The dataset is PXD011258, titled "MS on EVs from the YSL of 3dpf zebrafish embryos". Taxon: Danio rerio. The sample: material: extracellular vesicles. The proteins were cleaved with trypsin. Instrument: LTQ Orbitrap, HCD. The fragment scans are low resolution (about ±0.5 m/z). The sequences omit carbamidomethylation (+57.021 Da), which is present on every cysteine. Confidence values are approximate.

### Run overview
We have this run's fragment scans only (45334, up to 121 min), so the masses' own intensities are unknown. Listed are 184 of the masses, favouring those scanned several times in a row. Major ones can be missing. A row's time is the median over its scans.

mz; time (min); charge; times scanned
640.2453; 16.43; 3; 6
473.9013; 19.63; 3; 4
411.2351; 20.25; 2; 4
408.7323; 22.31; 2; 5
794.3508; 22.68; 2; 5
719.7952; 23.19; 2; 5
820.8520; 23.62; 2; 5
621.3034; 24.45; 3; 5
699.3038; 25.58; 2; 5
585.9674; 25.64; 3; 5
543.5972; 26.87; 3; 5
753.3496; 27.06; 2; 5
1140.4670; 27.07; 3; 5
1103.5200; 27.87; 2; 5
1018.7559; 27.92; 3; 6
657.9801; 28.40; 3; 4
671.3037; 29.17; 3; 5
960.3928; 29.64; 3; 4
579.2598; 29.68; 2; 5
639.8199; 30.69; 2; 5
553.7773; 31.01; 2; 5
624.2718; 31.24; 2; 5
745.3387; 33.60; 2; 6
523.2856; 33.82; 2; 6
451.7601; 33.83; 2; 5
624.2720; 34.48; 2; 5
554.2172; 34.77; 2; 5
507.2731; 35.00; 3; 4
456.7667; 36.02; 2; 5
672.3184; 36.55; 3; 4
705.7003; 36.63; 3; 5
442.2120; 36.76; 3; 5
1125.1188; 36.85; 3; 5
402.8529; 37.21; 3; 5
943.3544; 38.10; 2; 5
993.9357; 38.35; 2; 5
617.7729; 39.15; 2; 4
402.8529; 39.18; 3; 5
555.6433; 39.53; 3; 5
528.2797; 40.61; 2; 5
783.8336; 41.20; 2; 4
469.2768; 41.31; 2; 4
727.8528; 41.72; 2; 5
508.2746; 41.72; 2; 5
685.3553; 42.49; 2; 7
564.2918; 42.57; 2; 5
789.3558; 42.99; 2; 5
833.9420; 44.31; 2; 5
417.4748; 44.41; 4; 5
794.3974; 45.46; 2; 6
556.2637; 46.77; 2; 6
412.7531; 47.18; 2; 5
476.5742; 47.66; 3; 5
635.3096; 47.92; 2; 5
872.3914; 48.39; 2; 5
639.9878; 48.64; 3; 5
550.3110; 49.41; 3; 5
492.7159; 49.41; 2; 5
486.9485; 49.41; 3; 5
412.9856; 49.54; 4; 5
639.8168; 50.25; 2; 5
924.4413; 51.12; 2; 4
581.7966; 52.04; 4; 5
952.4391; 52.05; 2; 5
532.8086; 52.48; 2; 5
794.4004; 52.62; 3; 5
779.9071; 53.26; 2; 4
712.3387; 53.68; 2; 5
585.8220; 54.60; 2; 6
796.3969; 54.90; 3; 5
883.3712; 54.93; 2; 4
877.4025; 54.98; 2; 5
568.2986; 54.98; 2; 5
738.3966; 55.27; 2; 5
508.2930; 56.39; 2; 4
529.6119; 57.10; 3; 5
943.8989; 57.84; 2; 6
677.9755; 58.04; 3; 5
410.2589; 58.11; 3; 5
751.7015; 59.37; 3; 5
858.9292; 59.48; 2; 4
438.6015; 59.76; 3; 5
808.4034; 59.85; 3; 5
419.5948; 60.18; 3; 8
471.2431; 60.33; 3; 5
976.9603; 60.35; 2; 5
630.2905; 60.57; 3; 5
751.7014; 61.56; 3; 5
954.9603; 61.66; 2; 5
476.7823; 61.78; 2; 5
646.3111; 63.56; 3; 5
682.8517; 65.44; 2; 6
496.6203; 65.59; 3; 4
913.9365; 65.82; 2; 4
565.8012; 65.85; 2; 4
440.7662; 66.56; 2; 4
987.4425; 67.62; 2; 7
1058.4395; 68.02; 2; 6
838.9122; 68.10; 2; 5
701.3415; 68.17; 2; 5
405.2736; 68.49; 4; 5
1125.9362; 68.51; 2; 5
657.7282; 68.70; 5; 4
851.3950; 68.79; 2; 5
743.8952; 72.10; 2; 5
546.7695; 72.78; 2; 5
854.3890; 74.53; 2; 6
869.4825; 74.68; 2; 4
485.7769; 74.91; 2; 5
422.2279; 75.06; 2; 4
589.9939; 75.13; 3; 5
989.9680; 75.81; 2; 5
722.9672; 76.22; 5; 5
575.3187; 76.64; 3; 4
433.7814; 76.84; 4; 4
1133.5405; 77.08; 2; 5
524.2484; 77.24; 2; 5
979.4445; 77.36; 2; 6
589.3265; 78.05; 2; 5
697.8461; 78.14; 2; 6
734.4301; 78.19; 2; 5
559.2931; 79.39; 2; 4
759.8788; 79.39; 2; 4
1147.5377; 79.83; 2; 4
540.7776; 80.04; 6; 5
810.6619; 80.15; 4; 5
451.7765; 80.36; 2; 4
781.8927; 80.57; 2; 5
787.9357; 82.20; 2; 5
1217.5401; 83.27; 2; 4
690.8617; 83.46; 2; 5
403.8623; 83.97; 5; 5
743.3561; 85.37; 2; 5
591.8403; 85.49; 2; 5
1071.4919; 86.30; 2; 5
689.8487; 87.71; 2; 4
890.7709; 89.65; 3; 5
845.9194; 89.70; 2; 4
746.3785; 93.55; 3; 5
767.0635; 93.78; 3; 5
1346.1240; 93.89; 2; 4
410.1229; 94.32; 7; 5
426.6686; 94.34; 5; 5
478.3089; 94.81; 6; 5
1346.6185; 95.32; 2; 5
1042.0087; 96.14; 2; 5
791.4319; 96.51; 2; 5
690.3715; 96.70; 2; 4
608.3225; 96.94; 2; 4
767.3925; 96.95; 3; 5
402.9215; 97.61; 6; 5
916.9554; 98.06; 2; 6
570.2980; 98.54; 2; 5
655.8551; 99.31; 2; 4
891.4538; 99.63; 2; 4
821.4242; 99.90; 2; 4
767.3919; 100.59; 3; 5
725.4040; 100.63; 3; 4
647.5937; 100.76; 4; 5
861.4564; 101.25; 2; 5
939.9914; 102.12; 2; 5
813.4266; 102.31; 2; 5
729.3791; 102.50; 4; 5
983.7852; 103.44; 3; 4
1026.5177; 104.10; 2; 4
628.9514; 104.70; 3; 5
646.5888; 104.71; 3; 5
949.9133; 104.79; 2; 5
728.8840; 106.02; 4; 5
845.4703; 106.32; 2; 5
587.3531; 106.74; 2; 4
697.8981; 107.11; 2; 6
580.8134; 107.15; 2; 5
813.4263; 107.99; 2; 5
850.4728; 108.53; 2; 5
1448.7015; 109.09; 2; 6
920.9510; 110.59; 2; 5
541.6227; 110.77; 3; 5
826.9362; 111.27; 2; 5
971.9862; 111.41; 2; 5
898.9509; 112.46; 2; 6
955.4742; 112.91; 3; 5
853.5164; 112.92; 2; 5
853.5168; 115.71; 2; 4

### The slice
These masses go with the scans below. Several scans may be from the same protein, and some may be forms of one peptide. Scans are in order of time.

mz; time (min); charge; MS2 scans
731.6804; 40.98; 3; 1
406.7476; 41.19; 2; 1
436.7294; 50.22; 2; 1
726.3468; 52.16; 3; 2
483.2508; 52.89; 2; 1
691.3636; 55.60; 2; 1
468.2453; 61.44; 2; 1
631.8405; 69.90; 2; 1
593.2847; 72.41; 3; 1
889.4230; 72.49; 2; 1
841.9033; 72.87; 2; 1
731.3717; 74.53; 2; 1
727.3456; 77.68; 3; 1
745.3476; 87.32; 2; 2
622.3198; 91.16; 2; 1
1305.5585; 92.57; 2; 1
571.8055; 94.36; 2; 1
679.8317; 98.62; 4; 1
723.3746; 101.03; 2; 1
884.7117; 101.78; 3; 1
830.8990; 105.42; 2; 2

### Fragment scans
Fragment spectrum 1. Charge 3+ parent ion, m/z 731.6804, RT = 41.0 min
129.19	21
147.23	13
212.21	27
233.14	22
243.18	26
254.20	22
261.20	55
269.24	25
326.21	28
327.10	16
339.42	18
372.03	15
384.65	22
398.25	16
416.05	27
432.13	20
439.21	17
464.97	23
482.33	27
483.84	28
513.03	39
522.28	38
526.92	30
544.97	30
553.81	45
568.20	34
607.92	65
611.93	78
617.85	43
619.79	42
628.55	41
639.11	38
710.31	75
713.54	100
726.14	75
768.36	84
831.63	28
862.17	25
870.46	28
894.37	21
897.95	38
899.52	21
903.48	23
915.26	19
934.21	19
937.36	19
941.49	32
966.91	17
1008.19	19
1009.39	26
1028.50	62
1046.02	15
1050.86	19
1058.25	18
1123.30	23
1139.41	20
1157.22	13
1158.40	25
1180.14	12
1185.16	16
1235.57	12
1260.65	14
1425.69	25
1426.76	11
Ranking: unidentified

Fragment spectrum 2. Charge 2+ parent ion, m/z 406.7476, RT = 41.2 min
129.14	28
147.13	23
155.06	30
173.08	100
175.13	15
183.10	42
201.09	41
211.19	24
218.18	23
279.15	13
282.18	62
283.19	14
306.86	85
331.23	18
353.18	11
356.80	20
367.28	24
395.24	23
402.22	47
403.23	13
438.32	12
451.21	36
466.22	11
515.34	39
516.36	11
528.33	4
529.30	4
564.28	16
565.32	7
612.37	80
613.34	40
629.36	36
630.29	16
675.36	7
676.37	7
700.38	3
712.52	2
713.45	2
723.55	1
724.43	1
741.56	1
Ranking:
1) AEPLAIAK [almost certain]
Source protein: Apolipoprotein B-100 (apoba, A0A8N7T7N7)
Peak identities: y1-H2O 129.14 | y1 147.13 | a2 173.08 | b2-H2O 183.10 | b2 201.09 | y2 218.18 | y6++ 306.86 | y3 331.23 | y4 402.22 | y4 M+1 403.23 | y5 515.34 | y5 M+1 516.36 | y6 612.37 | y6 M+1 613.34

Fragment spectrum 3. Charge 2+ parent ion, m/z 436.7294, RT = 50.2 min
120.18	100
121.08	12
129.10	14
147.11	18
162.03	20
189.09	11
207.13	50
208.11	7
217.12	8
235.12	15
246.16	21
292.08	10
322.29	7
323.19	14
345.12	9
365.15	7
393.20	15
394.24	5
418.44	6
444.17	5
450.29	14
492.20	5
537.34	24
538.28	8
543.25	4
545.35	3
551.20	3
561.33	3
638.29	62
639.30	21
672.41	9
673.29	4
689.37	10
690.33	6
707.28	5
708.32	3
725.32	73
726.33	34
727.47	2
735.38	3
Ranking:
1) FSTSGFVK [almost certain]
Source protein: Apolipoprotein B-100 (apoba, A0A8N7T7N7)
Peak identities: y1-H2O 129.10 | y1 147.11 | a2 207.13 | b2-H2O 217.12 | b2 235.12 | y2 246.16 | y3 393.20 | y3 M+1 394.24 | y4 450.29 | y5 537.34 | y5 M+1 538.28 | y6 638.29 | y6 M+1 639.30 | y7-H2O 707.28 | y7 725.32

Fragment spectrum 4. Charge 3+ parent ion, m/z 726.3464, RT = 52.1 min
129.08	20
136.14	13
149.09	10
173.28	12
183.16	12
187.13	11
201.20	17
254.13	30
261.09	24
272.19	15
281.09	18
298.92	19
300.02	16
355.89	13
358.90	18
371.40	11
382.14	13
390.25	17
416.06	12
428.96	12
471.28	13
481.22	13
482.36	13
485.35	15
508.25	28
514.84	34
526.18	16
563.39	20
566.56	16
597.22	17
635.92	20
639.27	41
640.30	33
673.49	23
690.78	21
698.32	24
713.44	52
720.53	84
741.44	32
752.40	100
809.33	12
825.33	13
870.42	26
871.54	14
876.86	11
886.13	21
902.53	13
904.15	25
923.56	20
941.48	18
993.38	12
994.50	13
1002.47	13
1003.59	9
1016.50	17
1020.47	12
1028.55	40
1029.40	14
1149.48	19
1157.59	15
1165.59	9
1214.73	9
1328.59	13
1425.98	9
Ranking:
1) [+42.0106]-ASAVHMLPNGESAETHIENK [highly likely]
Source protein: Apolipoprotein B-100 (apoba, A0A8N7T7N7)
Peak identities: y1-H2O 129.08 | b2-H2O 183.16 | b2 201.20 | b3-H2O 254.13 | y2 261.09 | b3 272.19 | y6++ 371.40 | y3 390.25 | y8++ 471.28 | y4-H2O 485.35 | b5 508.25 | y9++ 514.84 | b6 639.27 | y5 640.30 | y13++ 713.44 | precursor-H2O+++ 720.53 | y6 741.44 | b7 752.40 | y7 870.42 | y7 M+1 871.54 | y16++ 904.15 | y8 941.48 | b10-H2O 1002.47 | b10-H2O M+1 1003.59 | b10 1020.47 | y9 1028.55 | y9 M+1 1029.40 | b11 1149.48 | y10 1157.59 | y12 1328.59

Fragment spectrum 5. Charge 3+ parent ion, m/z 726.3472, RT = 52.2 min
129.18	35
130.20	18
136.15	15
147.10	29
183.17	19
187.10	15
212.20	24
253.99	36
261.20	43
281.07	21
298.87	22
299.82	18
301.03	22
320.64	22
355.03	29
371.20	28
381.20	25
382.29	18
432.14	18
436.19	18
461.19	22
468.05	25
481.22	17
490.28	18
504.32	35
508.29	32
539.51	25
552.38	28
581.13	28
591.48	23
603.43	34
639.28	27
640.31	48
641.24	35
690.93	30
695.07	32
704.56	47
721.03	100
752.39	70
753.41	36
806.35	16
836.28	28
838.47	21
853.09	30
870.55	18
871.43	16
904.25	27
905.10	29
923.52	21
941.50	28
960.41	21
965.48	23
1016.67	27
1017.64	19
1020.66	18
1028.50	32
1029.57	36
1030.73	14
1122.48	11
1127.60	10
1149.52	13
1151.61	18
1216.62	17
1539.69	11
Same precursor as scan 4 and at about the same time. Shared peaks include that scan's b7, b11, y2, y5, y7, y8, y9 and y16++.
Ranking:
1) [+42.0106]-ASAVHMLPNGESAETHIENK [more likely than not]
Source protein: Apolipoprotein B-100 (apoba, A0A8N7T7N7), if the peptide is right
Peak identities: y1-H2O 129.18 | y1 147.10 | b2-H2O 183.17 | y2 261.20 | b6++ or y5++ 320.64 | b4 371.20 | b5-H2O 490.28 | b5 508.29 | y16+++ 603.43 | b6 639.28 | y5 640.31 | y13-H2O++ 704.56 | b7 752.39 | b7 M+1 753.41 | y7 870.55 | y16++ 904.25 | y8-H2O 923.52 | y8 941.50 | y9 1028.50 | b11 1149.52

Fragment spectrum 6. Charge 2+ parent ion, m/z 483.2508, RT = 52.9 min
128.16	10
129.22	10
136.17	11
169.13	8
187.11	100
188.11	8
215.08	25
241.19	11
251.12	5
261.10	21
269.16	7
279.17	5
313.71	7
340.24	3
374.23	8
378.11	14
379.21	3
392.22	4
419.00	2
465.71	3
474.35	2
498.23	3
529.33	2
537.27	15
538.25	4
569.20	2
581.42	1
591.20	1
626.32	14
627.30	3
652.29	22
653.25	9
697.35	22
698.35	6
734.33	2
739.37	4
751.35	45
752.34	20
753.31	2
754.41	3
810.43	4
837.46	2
Ranking:
1) DVVDYINK [almost certain]
Source protein: Apolipoprotein B-100 (apoba, A0A8N7T7N7)
Peak identities: imm Y 136.17 | a2 187.11 | b2 215.08 | y2 261.10 | y4++ 269.16 | y3 374.23 | precursor-H2O++ 474.35 | y4 537.27 | y4 M+1 538.25 | y5 652.29 | y5 M+1 653.25 | y6-NH3 734.33 | y6 751.35 | y6 M+1 752.34

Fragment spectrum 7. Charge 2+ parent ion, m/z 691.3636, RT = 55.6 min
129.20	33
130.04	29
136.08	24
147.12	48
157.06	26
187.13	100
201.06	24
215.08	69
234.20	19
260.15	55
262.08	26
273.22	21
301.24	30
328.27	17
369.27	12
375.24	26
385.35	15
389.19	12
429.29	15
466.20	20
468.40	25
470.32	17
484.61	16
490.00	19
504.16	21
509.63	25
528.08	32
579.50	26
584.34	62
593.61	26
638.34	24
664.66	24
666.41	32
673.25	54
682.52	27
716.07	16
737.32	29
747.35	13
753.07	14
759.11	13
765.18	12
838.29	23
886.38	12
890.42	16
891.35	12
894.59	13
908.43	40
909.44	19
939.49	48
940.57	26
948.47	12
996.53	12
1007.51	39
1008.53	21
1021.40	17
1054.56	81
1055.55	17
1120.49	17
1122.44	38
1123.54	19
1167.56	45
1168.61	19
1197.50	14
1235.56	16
Ranking:
1) DVIDTTAYKDIK [almost certain]
Source protein: Apolipoprotein B-100 (apoba, A0A8N7T7N7)
Peak identities: imm Y 136.08 | y1 147.12 | a2 187.13 | b2 215.08 | y2 260.15 | b3 328.27 | y6++ 369.27 | y3 375.24 | y8++ 470.32 | y9++ 528.08 | y10++ 584.34 | y5 666.41 | precursor-H2O++ 682.52 | y6 737.32 | y8 939.49 | y8 M+1 940.57 | b9 1007.51 | b9 M+1 1008.53 | y9 1054.56 | y9 M+1 1055.55 | b10 1122.44 | b10 M+1 1123.54 | y10 1167.56 | y10 M+1 1168.61 | b11 1235.56

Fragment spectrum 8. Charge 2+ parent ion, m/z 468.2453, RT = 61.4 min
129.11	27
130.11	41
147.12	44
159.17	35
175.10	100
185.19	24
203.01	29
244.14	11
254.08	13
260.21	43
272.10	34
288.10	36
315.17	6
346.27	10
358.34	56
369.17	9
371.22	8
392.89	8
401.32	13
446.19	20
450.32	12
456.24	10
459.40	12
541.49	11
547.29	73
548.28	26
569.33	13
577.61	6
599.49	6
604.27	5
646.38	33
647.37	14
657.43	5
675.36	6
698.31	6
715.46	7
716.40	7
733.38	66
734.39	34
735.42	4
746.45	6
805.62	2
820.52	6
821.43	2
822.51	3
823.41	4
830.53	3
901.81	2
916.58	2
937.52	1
Ranking:
1) DSSVTWLK [almost certain]
Source protein: Apolipoprotein B-100 (apoba, A0A8N7T7N7)
Peak identities: y1-H2O 129.11 | y1 147.12 | imm W 159.17 | a2 175.10 | b2 203.01 | y2 260.21 | b3-H2O 272.10 | b4-H2O 371.22 | y3 446.19 | precursor-H2O++ 459.40 | y4 547.29 | y4 M+1 548.28 | y5 646.38 | y5 M+1 647.37 | y6-H2O 715.46 | y6 733.38 | y6 M+1 734.39 | y7 820.52 | y7 M+1 821.43

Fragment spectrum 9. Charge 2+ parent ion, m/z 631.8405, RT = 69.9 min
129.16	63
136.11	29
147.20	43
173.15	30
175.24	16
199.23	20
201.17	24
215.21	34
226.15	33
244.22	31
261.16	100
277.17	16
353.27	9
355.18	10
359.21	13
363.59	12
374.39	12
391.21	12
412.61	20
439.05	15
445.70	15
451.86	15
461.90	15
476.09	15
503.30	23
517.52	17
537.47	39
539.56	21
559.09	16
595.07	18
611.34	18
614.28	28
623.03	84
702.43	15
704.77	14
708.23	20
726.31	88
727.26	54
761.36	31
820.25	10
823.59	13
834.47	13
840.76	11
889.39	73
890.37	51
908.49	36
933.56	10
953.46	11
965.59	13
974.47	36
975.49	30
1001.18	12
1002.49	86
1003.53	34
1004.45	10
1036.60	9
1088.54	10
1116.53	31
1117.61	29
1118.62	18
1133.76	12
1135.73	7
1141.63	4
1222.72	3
Ranking: not identified

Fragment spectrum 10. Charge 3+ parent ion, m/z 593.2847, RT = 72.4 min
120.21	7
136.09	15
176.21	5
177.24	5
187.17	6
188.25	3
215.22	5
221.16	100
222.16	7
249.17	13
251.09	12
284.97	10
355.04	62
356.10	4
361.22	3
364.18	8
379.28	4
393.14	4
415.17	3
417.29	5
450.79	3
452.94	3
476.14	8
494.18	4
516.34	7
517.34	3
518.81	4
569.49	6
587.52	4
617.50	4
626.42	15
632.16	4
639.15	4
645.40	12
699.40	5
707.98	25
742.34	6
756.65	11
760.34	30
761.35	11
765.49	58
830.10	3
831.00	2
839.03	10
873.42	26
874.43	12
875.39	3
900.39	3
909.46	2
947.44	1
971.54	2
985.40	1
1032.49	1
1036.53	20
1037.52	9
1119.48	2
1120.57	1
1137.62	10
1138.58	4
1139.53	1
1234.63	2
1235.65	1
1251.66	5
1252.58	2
Ranking:
1) TFDYNTYIDEVNRK [almost certain]
Source protein: Apolipoprotein B-100 (apoba, A0A8N7T7N7)
Peak identities: imm F 120.21 | imm Y 136.09 | a2 221.16 | b2 249.17 | b3 364.18 | y3 417.29 | y4 516.34 | y4 M+1 517.34 | y8++ 518.81 | y9++ 569.49 | y10++ 626.42 | y5 645.40 | y11++ 707.98 | b6 742.34 | y12-H2O++ 756.65 | y6 760.34 | y6 M+1 761.35 | y12++ 765.49 | y13++ 839.03 | y7 873.42 | y7 M+1 874.43 | y8 1036.53 | y8 M+1 1037.52 | y9 1137.62 | y9 M+1 1138.58 | y10 1251.66 | y10 M+1 1252.58

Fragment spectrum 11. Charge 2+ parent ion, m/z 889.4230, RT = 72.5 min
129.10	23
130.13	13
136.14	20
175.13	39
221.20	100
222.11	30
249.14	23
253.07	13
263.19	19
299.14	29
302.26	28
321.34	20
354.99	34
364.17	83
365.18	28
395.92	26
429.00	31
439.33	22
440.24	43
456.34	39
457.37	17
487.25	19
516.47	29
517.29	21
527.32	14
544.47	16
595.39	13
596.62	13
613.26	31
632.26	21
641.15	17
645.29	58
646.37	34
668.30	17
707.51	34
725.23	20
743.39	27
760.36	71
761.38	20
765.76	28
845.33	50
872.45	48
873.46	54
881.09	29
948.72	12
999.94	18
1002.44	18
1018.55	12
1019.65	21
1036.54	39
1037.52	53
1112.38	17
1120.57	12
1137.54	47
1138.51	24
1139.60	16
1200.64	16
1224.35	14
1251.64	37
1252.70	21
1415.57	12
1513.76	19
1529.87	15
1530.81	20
Same neutral mass as scan 10, in a different charge state and at about the same time. Shared peaks include that scan's b2, b3, y5, y6, y7, y8, y9 and y10.
Ranking:
1) TFDYNTYIDEVNRK [almost certain]
Source protein: Apolipoprotein B-100 (apoba, A0A8N7T7N7)
Peak identities: y1-H2O 129.10 | imm Y 136.14 | a2 221.20 | b2 249.14 | b3 364.17 | b3 M+1 365.18 | b4 527.32 | a5 613.26 | b5 641.15 | y5 645.29 | b6-NH3 725.23 | y6-NH3 743.39 | y6 760.36 | y6 M+1 761.38 | y7 873.46 | y8-H2O or b8 1018.55 | y8 1036.54 | y9-NH3 1120.57 | y9 1137.54 | y9 M+1 1138.51 | y10 1251.64 | y10 M+1 1252.70

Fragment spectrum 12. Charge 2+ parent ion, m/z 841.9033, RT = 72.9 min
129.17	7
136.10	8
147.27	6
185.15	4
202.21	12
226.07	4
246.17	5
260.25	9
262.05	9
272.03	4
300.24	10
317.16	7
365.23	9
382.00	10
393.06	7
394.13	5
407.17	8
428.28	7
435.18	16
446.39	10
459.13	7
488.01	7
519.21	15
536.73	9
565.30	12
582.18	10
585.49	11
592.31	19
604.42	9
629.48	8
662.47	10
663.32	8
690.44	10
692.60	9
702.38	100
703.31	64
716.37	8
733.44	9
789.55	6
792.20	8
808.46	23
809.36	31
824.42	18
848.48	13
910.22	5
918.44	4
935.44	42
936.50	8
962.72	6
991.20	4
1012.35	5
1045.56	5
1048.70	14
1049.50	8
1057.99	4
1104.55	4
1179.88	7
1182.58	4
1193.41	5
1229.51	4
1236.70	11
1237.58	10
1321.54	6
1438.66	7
Ranking:
1) IEGM[+15.9949]GMISGTVDDTLK [more likely than not]
2) IEGMGM[+15.9949]ISGTVDDTLK [less likely]
Source protein: Apolipoprotein B-100 (apoba, A0A8N7T7N7)
Peak identities, assuming the first: y1-H2O 129.17 | y1 147.27 | y2 260.25 | b3 300.24 | y6 690.44 | y13++ 692.60 | y8 848.48 | y9-NH3 918.44 | y9 935.44 | y9 M+1 936.50 | y10 1048.70 | y12 1236.70 | y12 M+1 1237.58

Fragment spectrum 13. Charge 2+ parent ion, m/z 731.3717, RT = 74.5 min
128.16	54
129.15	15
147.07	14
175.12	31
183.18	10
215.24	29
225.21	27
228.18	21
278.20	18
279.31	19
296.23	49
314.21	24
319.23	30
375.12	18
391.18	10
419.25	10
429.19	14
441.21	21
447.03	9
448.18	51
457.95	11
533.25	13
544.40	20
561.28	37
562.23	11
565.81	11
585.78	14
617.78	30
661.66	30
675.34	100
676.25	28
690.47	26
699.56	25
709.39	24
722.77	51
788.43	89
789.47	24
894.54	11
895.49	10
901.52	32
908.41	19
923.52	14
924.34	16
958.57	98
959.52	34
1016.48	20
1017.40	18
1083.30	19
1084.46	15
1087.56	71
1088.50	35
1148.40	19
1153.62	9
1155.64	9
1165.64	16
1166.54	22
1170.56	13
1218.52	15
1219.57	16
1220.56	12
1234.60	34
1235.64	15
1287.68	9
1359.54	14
Ranking:
1) INM[+15.9949]EGLLNLESGR [almost certain]
Source protein: Apolipoprotein B-100 (apoba, A0A8N7T7N7)
Peak identities: y1 175.12 | b2 228.18 | y3 319.23 | b3 375.12 | y4 448.18 | a5 533.25 | y5 or b5 561.28 | y11++ 617.78 | y6 675.34 | y6 M+1 676.25 | precursor-H2O++ 722.77 | y7 788.43 | y7 M+1 789.47 | y8 901.52 | y9 958.57 | y9 M+1 959.52 | y10 1087.56 | y10 M+1 1088.50 | y11 1234.60 | y11 M+1 1235.64 | b12 1287.68

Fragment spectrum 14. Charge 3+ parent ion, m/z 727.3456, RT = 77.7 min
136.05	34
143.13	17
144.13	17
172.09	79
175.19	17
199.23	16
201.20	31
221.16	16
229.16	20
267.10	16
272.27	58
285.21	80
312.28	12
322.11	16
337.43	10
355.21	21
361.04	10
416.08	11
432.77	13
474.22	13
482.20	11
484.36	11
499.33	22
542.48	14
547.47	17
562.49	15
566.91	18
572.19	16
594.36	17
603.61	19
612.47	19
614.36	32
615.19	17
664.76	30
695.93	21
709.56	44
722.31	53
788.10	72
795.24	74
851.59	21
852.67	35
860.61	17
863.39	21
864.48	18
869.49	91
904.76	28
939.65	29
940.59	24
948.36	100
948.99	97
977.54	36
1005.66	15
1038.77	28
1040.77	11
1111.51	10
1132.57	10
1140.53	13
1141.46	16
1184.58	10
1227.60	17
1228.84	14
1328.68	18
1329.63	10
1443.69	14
Ranking:
1) NGISAYMDTSYNHNLNIPR [almost certain]
Source protein: Apolipoprotein B-100 (apoba, A0A8N7T7N7)
Peak identities: imm Y 136.05 | b2 172.09 | y1 175.19 | b3-H2O 267.10 | y2 272.27 | b3 285.21 | b4-NH3 355.21 | y4 499.33 | y5-H2O 594.36 | y5 612.47 | y10++ 614.36 | y12++ 722.31 | y13++ 788.10 | y14-H2O++ 860.61 | y7 863.39 | y14++ 869.49 | y16-H2O++ 939.65 | y16++ 948.36 | y8 977.54 | y9 1140.53 | y10 1227.60 | y11 1328.68 | y11 M+1 1329.63 | y12 1443.69

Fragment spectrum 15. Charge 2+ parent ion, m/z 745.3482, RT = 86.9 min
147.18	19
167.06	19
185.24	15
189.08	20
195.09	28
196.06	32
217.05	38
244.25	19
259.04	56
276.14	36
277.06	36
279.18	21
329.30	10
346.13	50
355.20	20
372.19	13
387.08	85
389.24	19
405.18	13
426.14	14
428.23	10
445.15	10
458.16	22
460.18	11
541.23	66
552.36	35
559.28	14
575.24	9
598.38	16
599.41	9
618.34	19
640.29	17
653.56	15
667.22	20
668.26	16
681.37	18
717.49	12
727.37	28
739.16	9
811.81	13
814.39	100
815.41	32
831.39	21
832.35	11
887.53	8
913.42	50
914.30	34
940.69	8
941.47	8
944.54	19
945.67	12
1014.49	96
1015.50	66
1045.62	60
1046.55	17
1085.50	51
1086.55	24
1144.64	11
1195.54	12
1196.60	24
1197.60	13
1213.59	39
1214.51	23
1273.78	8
Ranking:
1) EM[+15.9949]QATVFDYLEK [almost certain]
Source protein: Apolipoprotein B-100 (apoba, A0A8N7T7N7)
Peak identities: y1 147.18 | b2-H2O 259.04 | y2 276.14 | b2 277.06 | y3-NH3 372.19 | b3-H2O 387.08 | y3 389.24 | b3 405.18 | b4-H2O 458.16 | y4 552.36 | b5-H2O 559.28 | y5 667.22 | y6 814.39 | y6 M+1 815.41 | y7 913.42 | y7 M+1 914.30 | y8 1014.49 | y8 M+1 1015.50 | y9 1085.50 | y9 M+1 1086.55 | y10-H2O 1195.54 | y10-NH3 or b10-H2O 1196.60 | y10 1213.59

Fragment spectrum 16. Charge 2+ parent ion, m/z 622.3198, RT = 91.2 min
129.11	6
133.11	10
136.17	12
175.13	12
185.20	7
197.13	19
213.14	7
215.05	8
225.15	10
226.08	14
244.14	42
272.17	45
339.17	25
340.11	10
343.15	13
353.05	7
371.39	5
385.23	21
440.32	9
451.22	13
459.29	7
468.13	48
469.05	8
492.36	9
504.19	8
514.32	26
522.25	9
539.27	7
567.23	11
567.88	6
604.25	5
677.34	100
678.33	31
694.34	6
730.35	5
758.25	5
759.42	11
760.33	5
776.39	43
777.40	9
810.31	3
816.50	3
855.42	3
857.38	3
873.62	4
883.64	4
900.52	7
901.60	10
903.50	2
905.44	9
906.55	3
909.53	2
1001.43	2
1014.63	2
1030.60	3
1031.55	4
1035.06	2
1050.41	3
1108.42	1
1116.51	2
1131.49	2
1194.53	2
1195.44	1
Ranking:
1) [-17.0265]-QINEVYEIPR [almost certain]
Source protein: Apolipoprotein B-100 (apoba, A0A8N7T7N7)
Peak identities: imm Y 136.17 | y1 175.13 | a2 197.13 | b2 225.15 | y2 272.17 | b3 339.17 | y3 385.23 | a4 440.32 | b4-NH3 451.22 | b4 468.13 | b4 M+1 469.05 | y4 514.32 | a5 539.27 | b5 567.23 | y5 677.34 | y5 M+1 678.33 | b6 730.35 | y6-NH3 759.42 | y6-NH3 M+1 760.33 | y6 776.39 | y6 M+1 777.40 | y7 905.44 | y7 M+1 906.55 | y8-H2O 1001.43

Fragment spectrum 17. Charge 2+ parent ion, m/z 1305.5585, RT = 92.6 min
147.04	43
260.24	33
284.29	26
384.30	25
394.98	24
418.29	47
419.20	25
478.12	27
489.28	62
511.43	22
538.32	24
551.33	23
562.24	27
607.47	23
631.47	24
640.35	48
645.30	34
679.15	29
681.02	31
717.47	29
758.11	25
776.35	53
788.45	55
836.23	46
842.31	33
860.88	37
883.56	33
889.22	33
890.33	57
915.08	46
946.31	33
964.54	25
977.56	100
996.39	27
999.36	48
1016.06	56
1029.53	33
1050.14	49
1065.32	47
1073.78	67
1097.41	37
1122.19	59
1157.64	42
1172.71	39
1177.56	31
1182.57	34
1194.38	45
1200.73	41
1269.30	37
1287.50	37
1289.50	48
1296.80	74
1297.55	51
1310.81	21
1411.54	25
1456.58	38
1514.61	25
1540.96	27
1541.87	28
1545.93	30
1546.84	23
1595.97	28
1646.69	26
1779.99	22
Ranking:
1) YGEDDSFNHGCEFTYADLAGTIK [almost certain]
Source protein: Apolipoprotein B-100 (apoba, A0A8N7T7N7)
Peak identities: y1 147.04 | y2 260.24 | y4 418.29 | y5 489.28 | b5-H2O 562.24 | y7 717.47 | y8 788.45 | y15++ 842.31 | y18++ 1016.06 | b9 1065.32 | y19++ 1073.78 | precursor-H2O++ 1296.80 | b12 1411.54

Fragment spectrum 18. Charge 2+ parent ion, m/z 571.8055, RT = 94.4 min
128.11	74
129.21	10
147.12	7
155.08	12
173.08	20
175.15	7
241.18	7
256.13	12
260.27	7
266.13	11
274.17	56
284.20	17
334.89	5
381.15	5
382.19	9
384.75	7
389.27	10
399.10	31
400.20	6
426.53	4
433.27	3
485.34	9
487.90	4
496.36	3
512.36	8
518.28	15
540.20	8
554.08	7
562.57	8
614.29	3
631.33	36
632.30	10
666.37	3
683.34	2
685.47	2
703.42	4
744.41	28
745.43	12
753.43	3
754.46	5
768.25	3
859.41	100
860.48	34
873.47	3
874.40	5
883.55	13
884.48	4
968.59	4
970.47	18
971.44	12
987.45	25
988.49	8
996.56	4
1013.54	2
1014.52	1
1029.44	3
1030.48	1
Ranking:
1) [+42.0106]-IQDIIEDVR [highly likely]
Source protein: Apolipoprotein B-100 (apoba, A0A8N7T7N7)
Peak identities: a1 128.11 | y1 175.15 | a2 or y2-H2O 256.13 | b2-H2O 266.13 | y2 274.17 | b2 284.20 | b3-H2O 381.15 | b3-NH3 382.19 | y3 389.27 | b3 399.10 | b3 M+1 400.20 | y8-H2O++ 485.34 | b4 512.36 | y4 518.28 | precursor-H2O++ 562.57 | y5-NH3 614.29 | y5 631.33 | y5 M+1 632.30 | y6 744.41 | y6 M+1 745.43 | b6 754.46 | y7 859.41 | y7 M+1 860.48 | b8 968.59 | y8-NH3 970.47 | y8-NH3 M+1 971.44 | y8 987.45 | y8 M+1 988.49

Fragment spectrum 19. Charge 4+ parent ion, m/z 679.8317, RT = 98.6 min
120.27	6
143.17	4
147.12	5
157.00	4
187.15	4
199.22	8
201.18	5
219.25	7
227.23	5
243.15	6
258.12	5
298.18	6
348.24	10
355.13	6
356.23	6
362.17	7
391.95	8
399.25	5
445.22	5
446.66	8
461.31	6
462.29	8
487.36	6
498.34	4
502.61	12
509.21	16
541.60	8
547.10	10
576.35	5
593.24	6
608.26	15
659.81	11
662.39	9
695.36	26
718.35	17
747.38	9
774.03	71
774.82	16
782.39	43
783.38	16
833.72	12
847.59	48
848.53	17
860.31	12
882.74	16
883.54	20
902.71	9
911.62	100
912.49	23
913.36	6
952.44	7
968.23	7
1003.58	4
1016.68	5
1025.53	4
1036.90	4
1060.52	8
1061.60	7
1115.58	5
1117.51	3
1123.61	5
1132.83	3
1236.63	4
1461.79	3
Ranking:
1) VFDSHISNRFDLDFAGLSSVM[+15.9949]NTK [highly likely]
Source protein: Apolipoprotein B-100 (apoba, A0A8N7T7N7)
Peak identities: imm F 120.27 | y1 147.12 | a2 219.25 | y6++ 348.24 | y7++ 391.95 | y4 509.21 | y5 608.26 | b11++ 659.81 | y6 695.36 | b13++ 774.03 | y7 782.39 | y7 M+1 783.38 | b14++ 847.59 | b15++ 882.74 | b16-H2O++ 902.71 | b16++ 911.62 | y9 952.44 | b17++ 968.23

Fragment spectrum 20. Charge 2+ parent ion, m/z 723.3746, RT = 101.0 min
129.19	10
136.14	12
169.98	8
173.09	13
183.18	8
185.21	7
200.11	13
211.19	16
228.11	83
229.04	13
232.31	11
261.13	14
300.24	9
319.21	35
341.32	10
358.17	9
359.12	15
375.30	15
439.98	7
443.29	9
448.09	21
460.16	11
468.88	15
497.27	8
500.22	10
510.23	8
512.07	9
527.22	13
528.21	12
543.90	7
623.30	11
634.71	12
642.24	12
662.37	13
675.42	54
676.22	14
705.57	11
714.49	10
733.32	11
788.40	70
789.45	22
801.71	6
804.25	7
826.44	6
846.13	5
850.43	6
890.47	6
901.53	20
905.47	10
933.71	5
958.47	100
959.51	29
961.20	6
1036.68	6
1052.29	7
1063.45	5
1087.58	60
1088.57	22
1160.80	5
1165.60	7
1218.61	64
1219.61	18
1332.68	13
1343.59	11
Compared with scan 13, the neutral mass is about 15.99 Da lighter. The peaks in common include that scan's b2, y3, y4, y6, y7, y8, y9 and y10. Moved by the same mass: that scan's b3 to 359.12, y11 to 1218.61.
Ranking:
1) INMEGLLNLESGR [almost certain]
Source protein: Apolipoprotein B-100 (apoba, A0A8N7T7N7)
Peak identities: a2 200.11 | b2-NH3 211.19 | b2 228.11 | y3 319.21 | b3 359.12 | y4 448.09 | a4 460.16 | b5-H2O 527.22 | y6 675.42 | y6 M+1 676.22 | precursor-H2O++ 714.49 | y7 788.40 | y7 M+1 789.45 | y8 901.53 | y9 958.47 | y9 M+1 959.51 | y10 1087.58 | y10 M+1 1088.57 | y11 1218.61 | y11 M+1 1219.61 | y12 1332.68

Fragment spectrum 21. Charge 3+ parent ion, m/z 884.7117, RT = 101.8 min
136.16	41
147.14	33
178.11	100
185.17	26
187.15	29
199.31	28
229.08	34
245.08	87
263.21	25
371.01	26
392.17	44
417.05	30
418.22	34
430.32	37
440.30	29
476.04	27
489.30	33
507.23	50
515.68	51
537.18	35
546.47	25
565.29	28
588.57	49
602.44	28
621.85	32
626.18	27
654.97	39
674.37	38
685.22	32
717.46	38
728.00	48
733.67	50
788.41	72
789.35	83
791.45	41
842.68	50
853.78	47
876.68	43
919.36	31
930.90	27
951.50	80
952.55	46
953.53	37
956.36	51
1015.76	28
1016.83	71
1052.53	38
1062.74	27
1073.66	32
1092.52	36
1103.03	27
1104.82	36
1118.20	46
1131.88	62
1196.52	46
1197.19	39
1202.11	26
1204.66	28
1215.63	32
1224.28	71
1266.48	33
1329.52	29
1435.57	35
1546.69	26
Against scan 17, the neutral mass is about 42.01 Da heavier. Recurring here: scan 17's y1, y4, y5, y7, y8, y18++ and y19++.
Ranking:
1) [+42.0106]-YGEDDSFNHGCEFTYADLAGTIK [highly likely]
Source protein: Apolipoprotein B-100 (apoba, A0A8N7T7N7)
Peak identities: imm Y 136.16 | y1 147.14 | a1 178.11 | b2 263.21 | b3 392.17 | y4 418.22 | y5 489.30 | b4 507.23 | y6 602.44 | y7 717.46 | y8 788.41 | y9 951.50 | y9 M+1 952.55 | y18++ 1015.76 | y10 1052.53 | y19++ 1073.66 | b19++ 1118.20 | b21++ 1197.19 | y22++ 1224.28

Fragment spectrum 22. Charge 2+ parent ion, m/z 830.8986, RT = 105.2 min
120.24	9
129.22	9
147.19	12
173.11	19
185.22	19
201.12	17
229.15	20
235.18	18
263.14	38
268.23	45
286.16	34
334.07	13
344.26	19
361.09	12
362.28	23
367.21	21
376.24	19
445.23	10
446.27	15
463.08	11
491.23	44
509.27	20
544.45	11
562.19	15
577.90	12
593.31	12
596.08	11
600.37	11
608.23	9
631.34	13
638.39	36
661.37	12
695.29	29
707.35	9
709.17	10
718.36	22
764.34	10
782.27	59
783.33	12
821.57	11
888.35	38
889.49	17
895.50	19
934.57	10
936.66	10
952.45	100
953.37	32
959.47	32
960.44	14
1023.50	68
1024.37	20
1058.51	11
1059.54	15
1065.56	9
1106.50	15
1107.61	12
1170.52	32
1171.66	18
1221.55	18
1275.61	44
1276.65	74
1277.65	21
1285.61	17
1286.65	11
Relative to scan 19, the neutral mass is about 1055.52 Da lighter. The peaks in common include that scan's y1, y4, y5, y6, y7 and y9.
Ranking:
1) FDLDFAGLSSVM[+15.9949]NTK [almost certain]
Source protein: Apolipoprotein B-100 (apoba, A0A8N7T7N7)
Peak identities: y1 147.19 | a2 235.18 | b2 263.14 | y3 362.28 | b3 376.24 | b4 491.23 | y4 509.27 | y5 608.23 | b5 638.39 | y6 695.29 | y7-H2O 764.34 | y7 782.27 | y7 M+1 783.33 | y8 895.50 | y9 952.45 | y9 M+1 953.37 | y10 1023.50 | y10 M+1 1024.37 | y11 1170.52 | y11 M+1 1171.66 | y12 1285.61 | y12 M+1 1286.65

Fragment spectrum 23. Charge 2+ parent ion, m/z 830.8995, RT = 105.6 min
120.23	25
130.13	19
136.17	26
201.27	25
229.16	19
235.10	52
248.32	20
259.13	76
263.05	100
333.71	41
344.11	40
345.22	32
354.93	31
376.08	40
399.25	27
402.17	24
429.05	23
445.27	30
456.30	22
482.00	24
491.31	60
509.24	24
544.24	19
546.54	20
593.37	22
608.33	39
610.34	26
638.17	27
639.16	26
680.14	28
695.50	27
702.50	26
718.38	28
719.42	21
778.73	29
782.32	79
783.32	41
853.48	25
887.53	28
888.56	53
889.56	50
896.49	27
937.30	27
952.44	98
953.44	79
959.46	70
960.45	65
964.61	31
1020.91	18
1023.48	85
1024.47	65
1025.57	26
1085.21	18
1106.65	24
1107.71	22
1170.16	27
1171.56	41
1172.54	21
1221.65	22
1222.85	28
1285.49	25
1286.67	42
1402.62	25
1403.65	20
The same precursor as scan 22 and at about the same time. Shared peaks include scan 22's b5, y4, y5, y6, y7, y9, y10 and y12.
Ranking:
1) FDLDFAGLSSVM[+15.9949]NTK [almost certain]
Source protein: Apolipoprotein B-100 (apoba, A0A8N7T7N7)
Peak identities: y1-NH3 130.13 | a2 235.10 | y2 248.32 | b2 263.05 | y3-H2O 344.11 | b3 376.08 | b4 491.31 | y4 509.24 | y5 608.33 | a5 610.34 | b5 638.17 | y6 695.50 | y7 782.32 | y7 M+1 783.32 | y9 952.44 | y10 1023.48 | y10 M+1 1024.47 | y12 1285.49

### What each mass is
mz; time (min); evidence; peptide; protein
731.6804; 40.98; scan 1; unlabelled; -
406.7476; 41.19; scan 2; AEPLAIAK; apoba
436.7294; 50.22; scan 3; FSTSGFVK; apoba
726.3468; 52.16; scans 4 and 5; [+42.0106]-ASAVHMLPNGESAETHIENK; apoba
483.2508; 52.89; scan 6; DVVDYINK; apoba
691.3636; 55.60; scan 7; DVIDTTAYKDIK; apoba
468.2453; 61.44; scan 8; DSSVTWLK; apoba
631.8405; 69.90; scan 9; unlabelled; -
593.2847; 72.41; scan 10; TFDYNTYIDEVNRK; apoba
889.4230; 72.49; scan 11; TFDYNTYIDEVNRK; apoba
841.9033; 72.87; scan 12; IEGM[+15.9949]GMISGTVDDTLK (site uncertain); apoba
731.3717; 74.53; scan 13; INM[+15.9949]EGLLNLESGR; apoba
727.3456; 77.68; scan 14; NGISAYMDTSYNHNLNIPR; apoba
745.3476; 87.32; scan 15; EM[+15.9949]QATVFDYLEK; apoba
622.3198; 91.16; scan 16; [-17.0265]-QINEVYEIPR; apoba
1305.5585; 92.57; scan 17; YGEDDSFNHGCEFTYADLAGTIK; apoba
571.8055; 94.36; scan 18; [+42.0106]-IQDIIEDVR; apoba
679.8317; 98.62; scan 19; VFDSHISNRFDLDFAGLSSVM[+15.9949]NTK; apoba
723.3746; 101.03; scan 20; INMEGLLNLESGR; apoba
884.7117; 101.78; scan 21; [+42.0106]-YGEDDSFNHGCEFTYADLAGTIK; apoba
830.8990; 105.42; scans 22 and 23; FDLDFAGLSSVM[+15.9949]NTK; apoba

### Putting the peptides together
- Scans 2, 3, 4, 6, 7, 8, 10, 11, 12, 13, 14, 15, 16, 17, 18, 19, 20, 21, 22 and 23: 16 peptides of Apolipoprotein B-100 (apoba, A0A8N7T7N7). These scans cover residues 1371-1386, 1593-1605, 1798-1820, 1827-1850, 1903-1910, 1916-1935, 2002-2009, 2193-2200, 2379-2392, 2395-2412, 2423-2434, 2449-2460, 2463-2471 and 2809-2827 of its 4416 residues. Scan 5 may belong here too.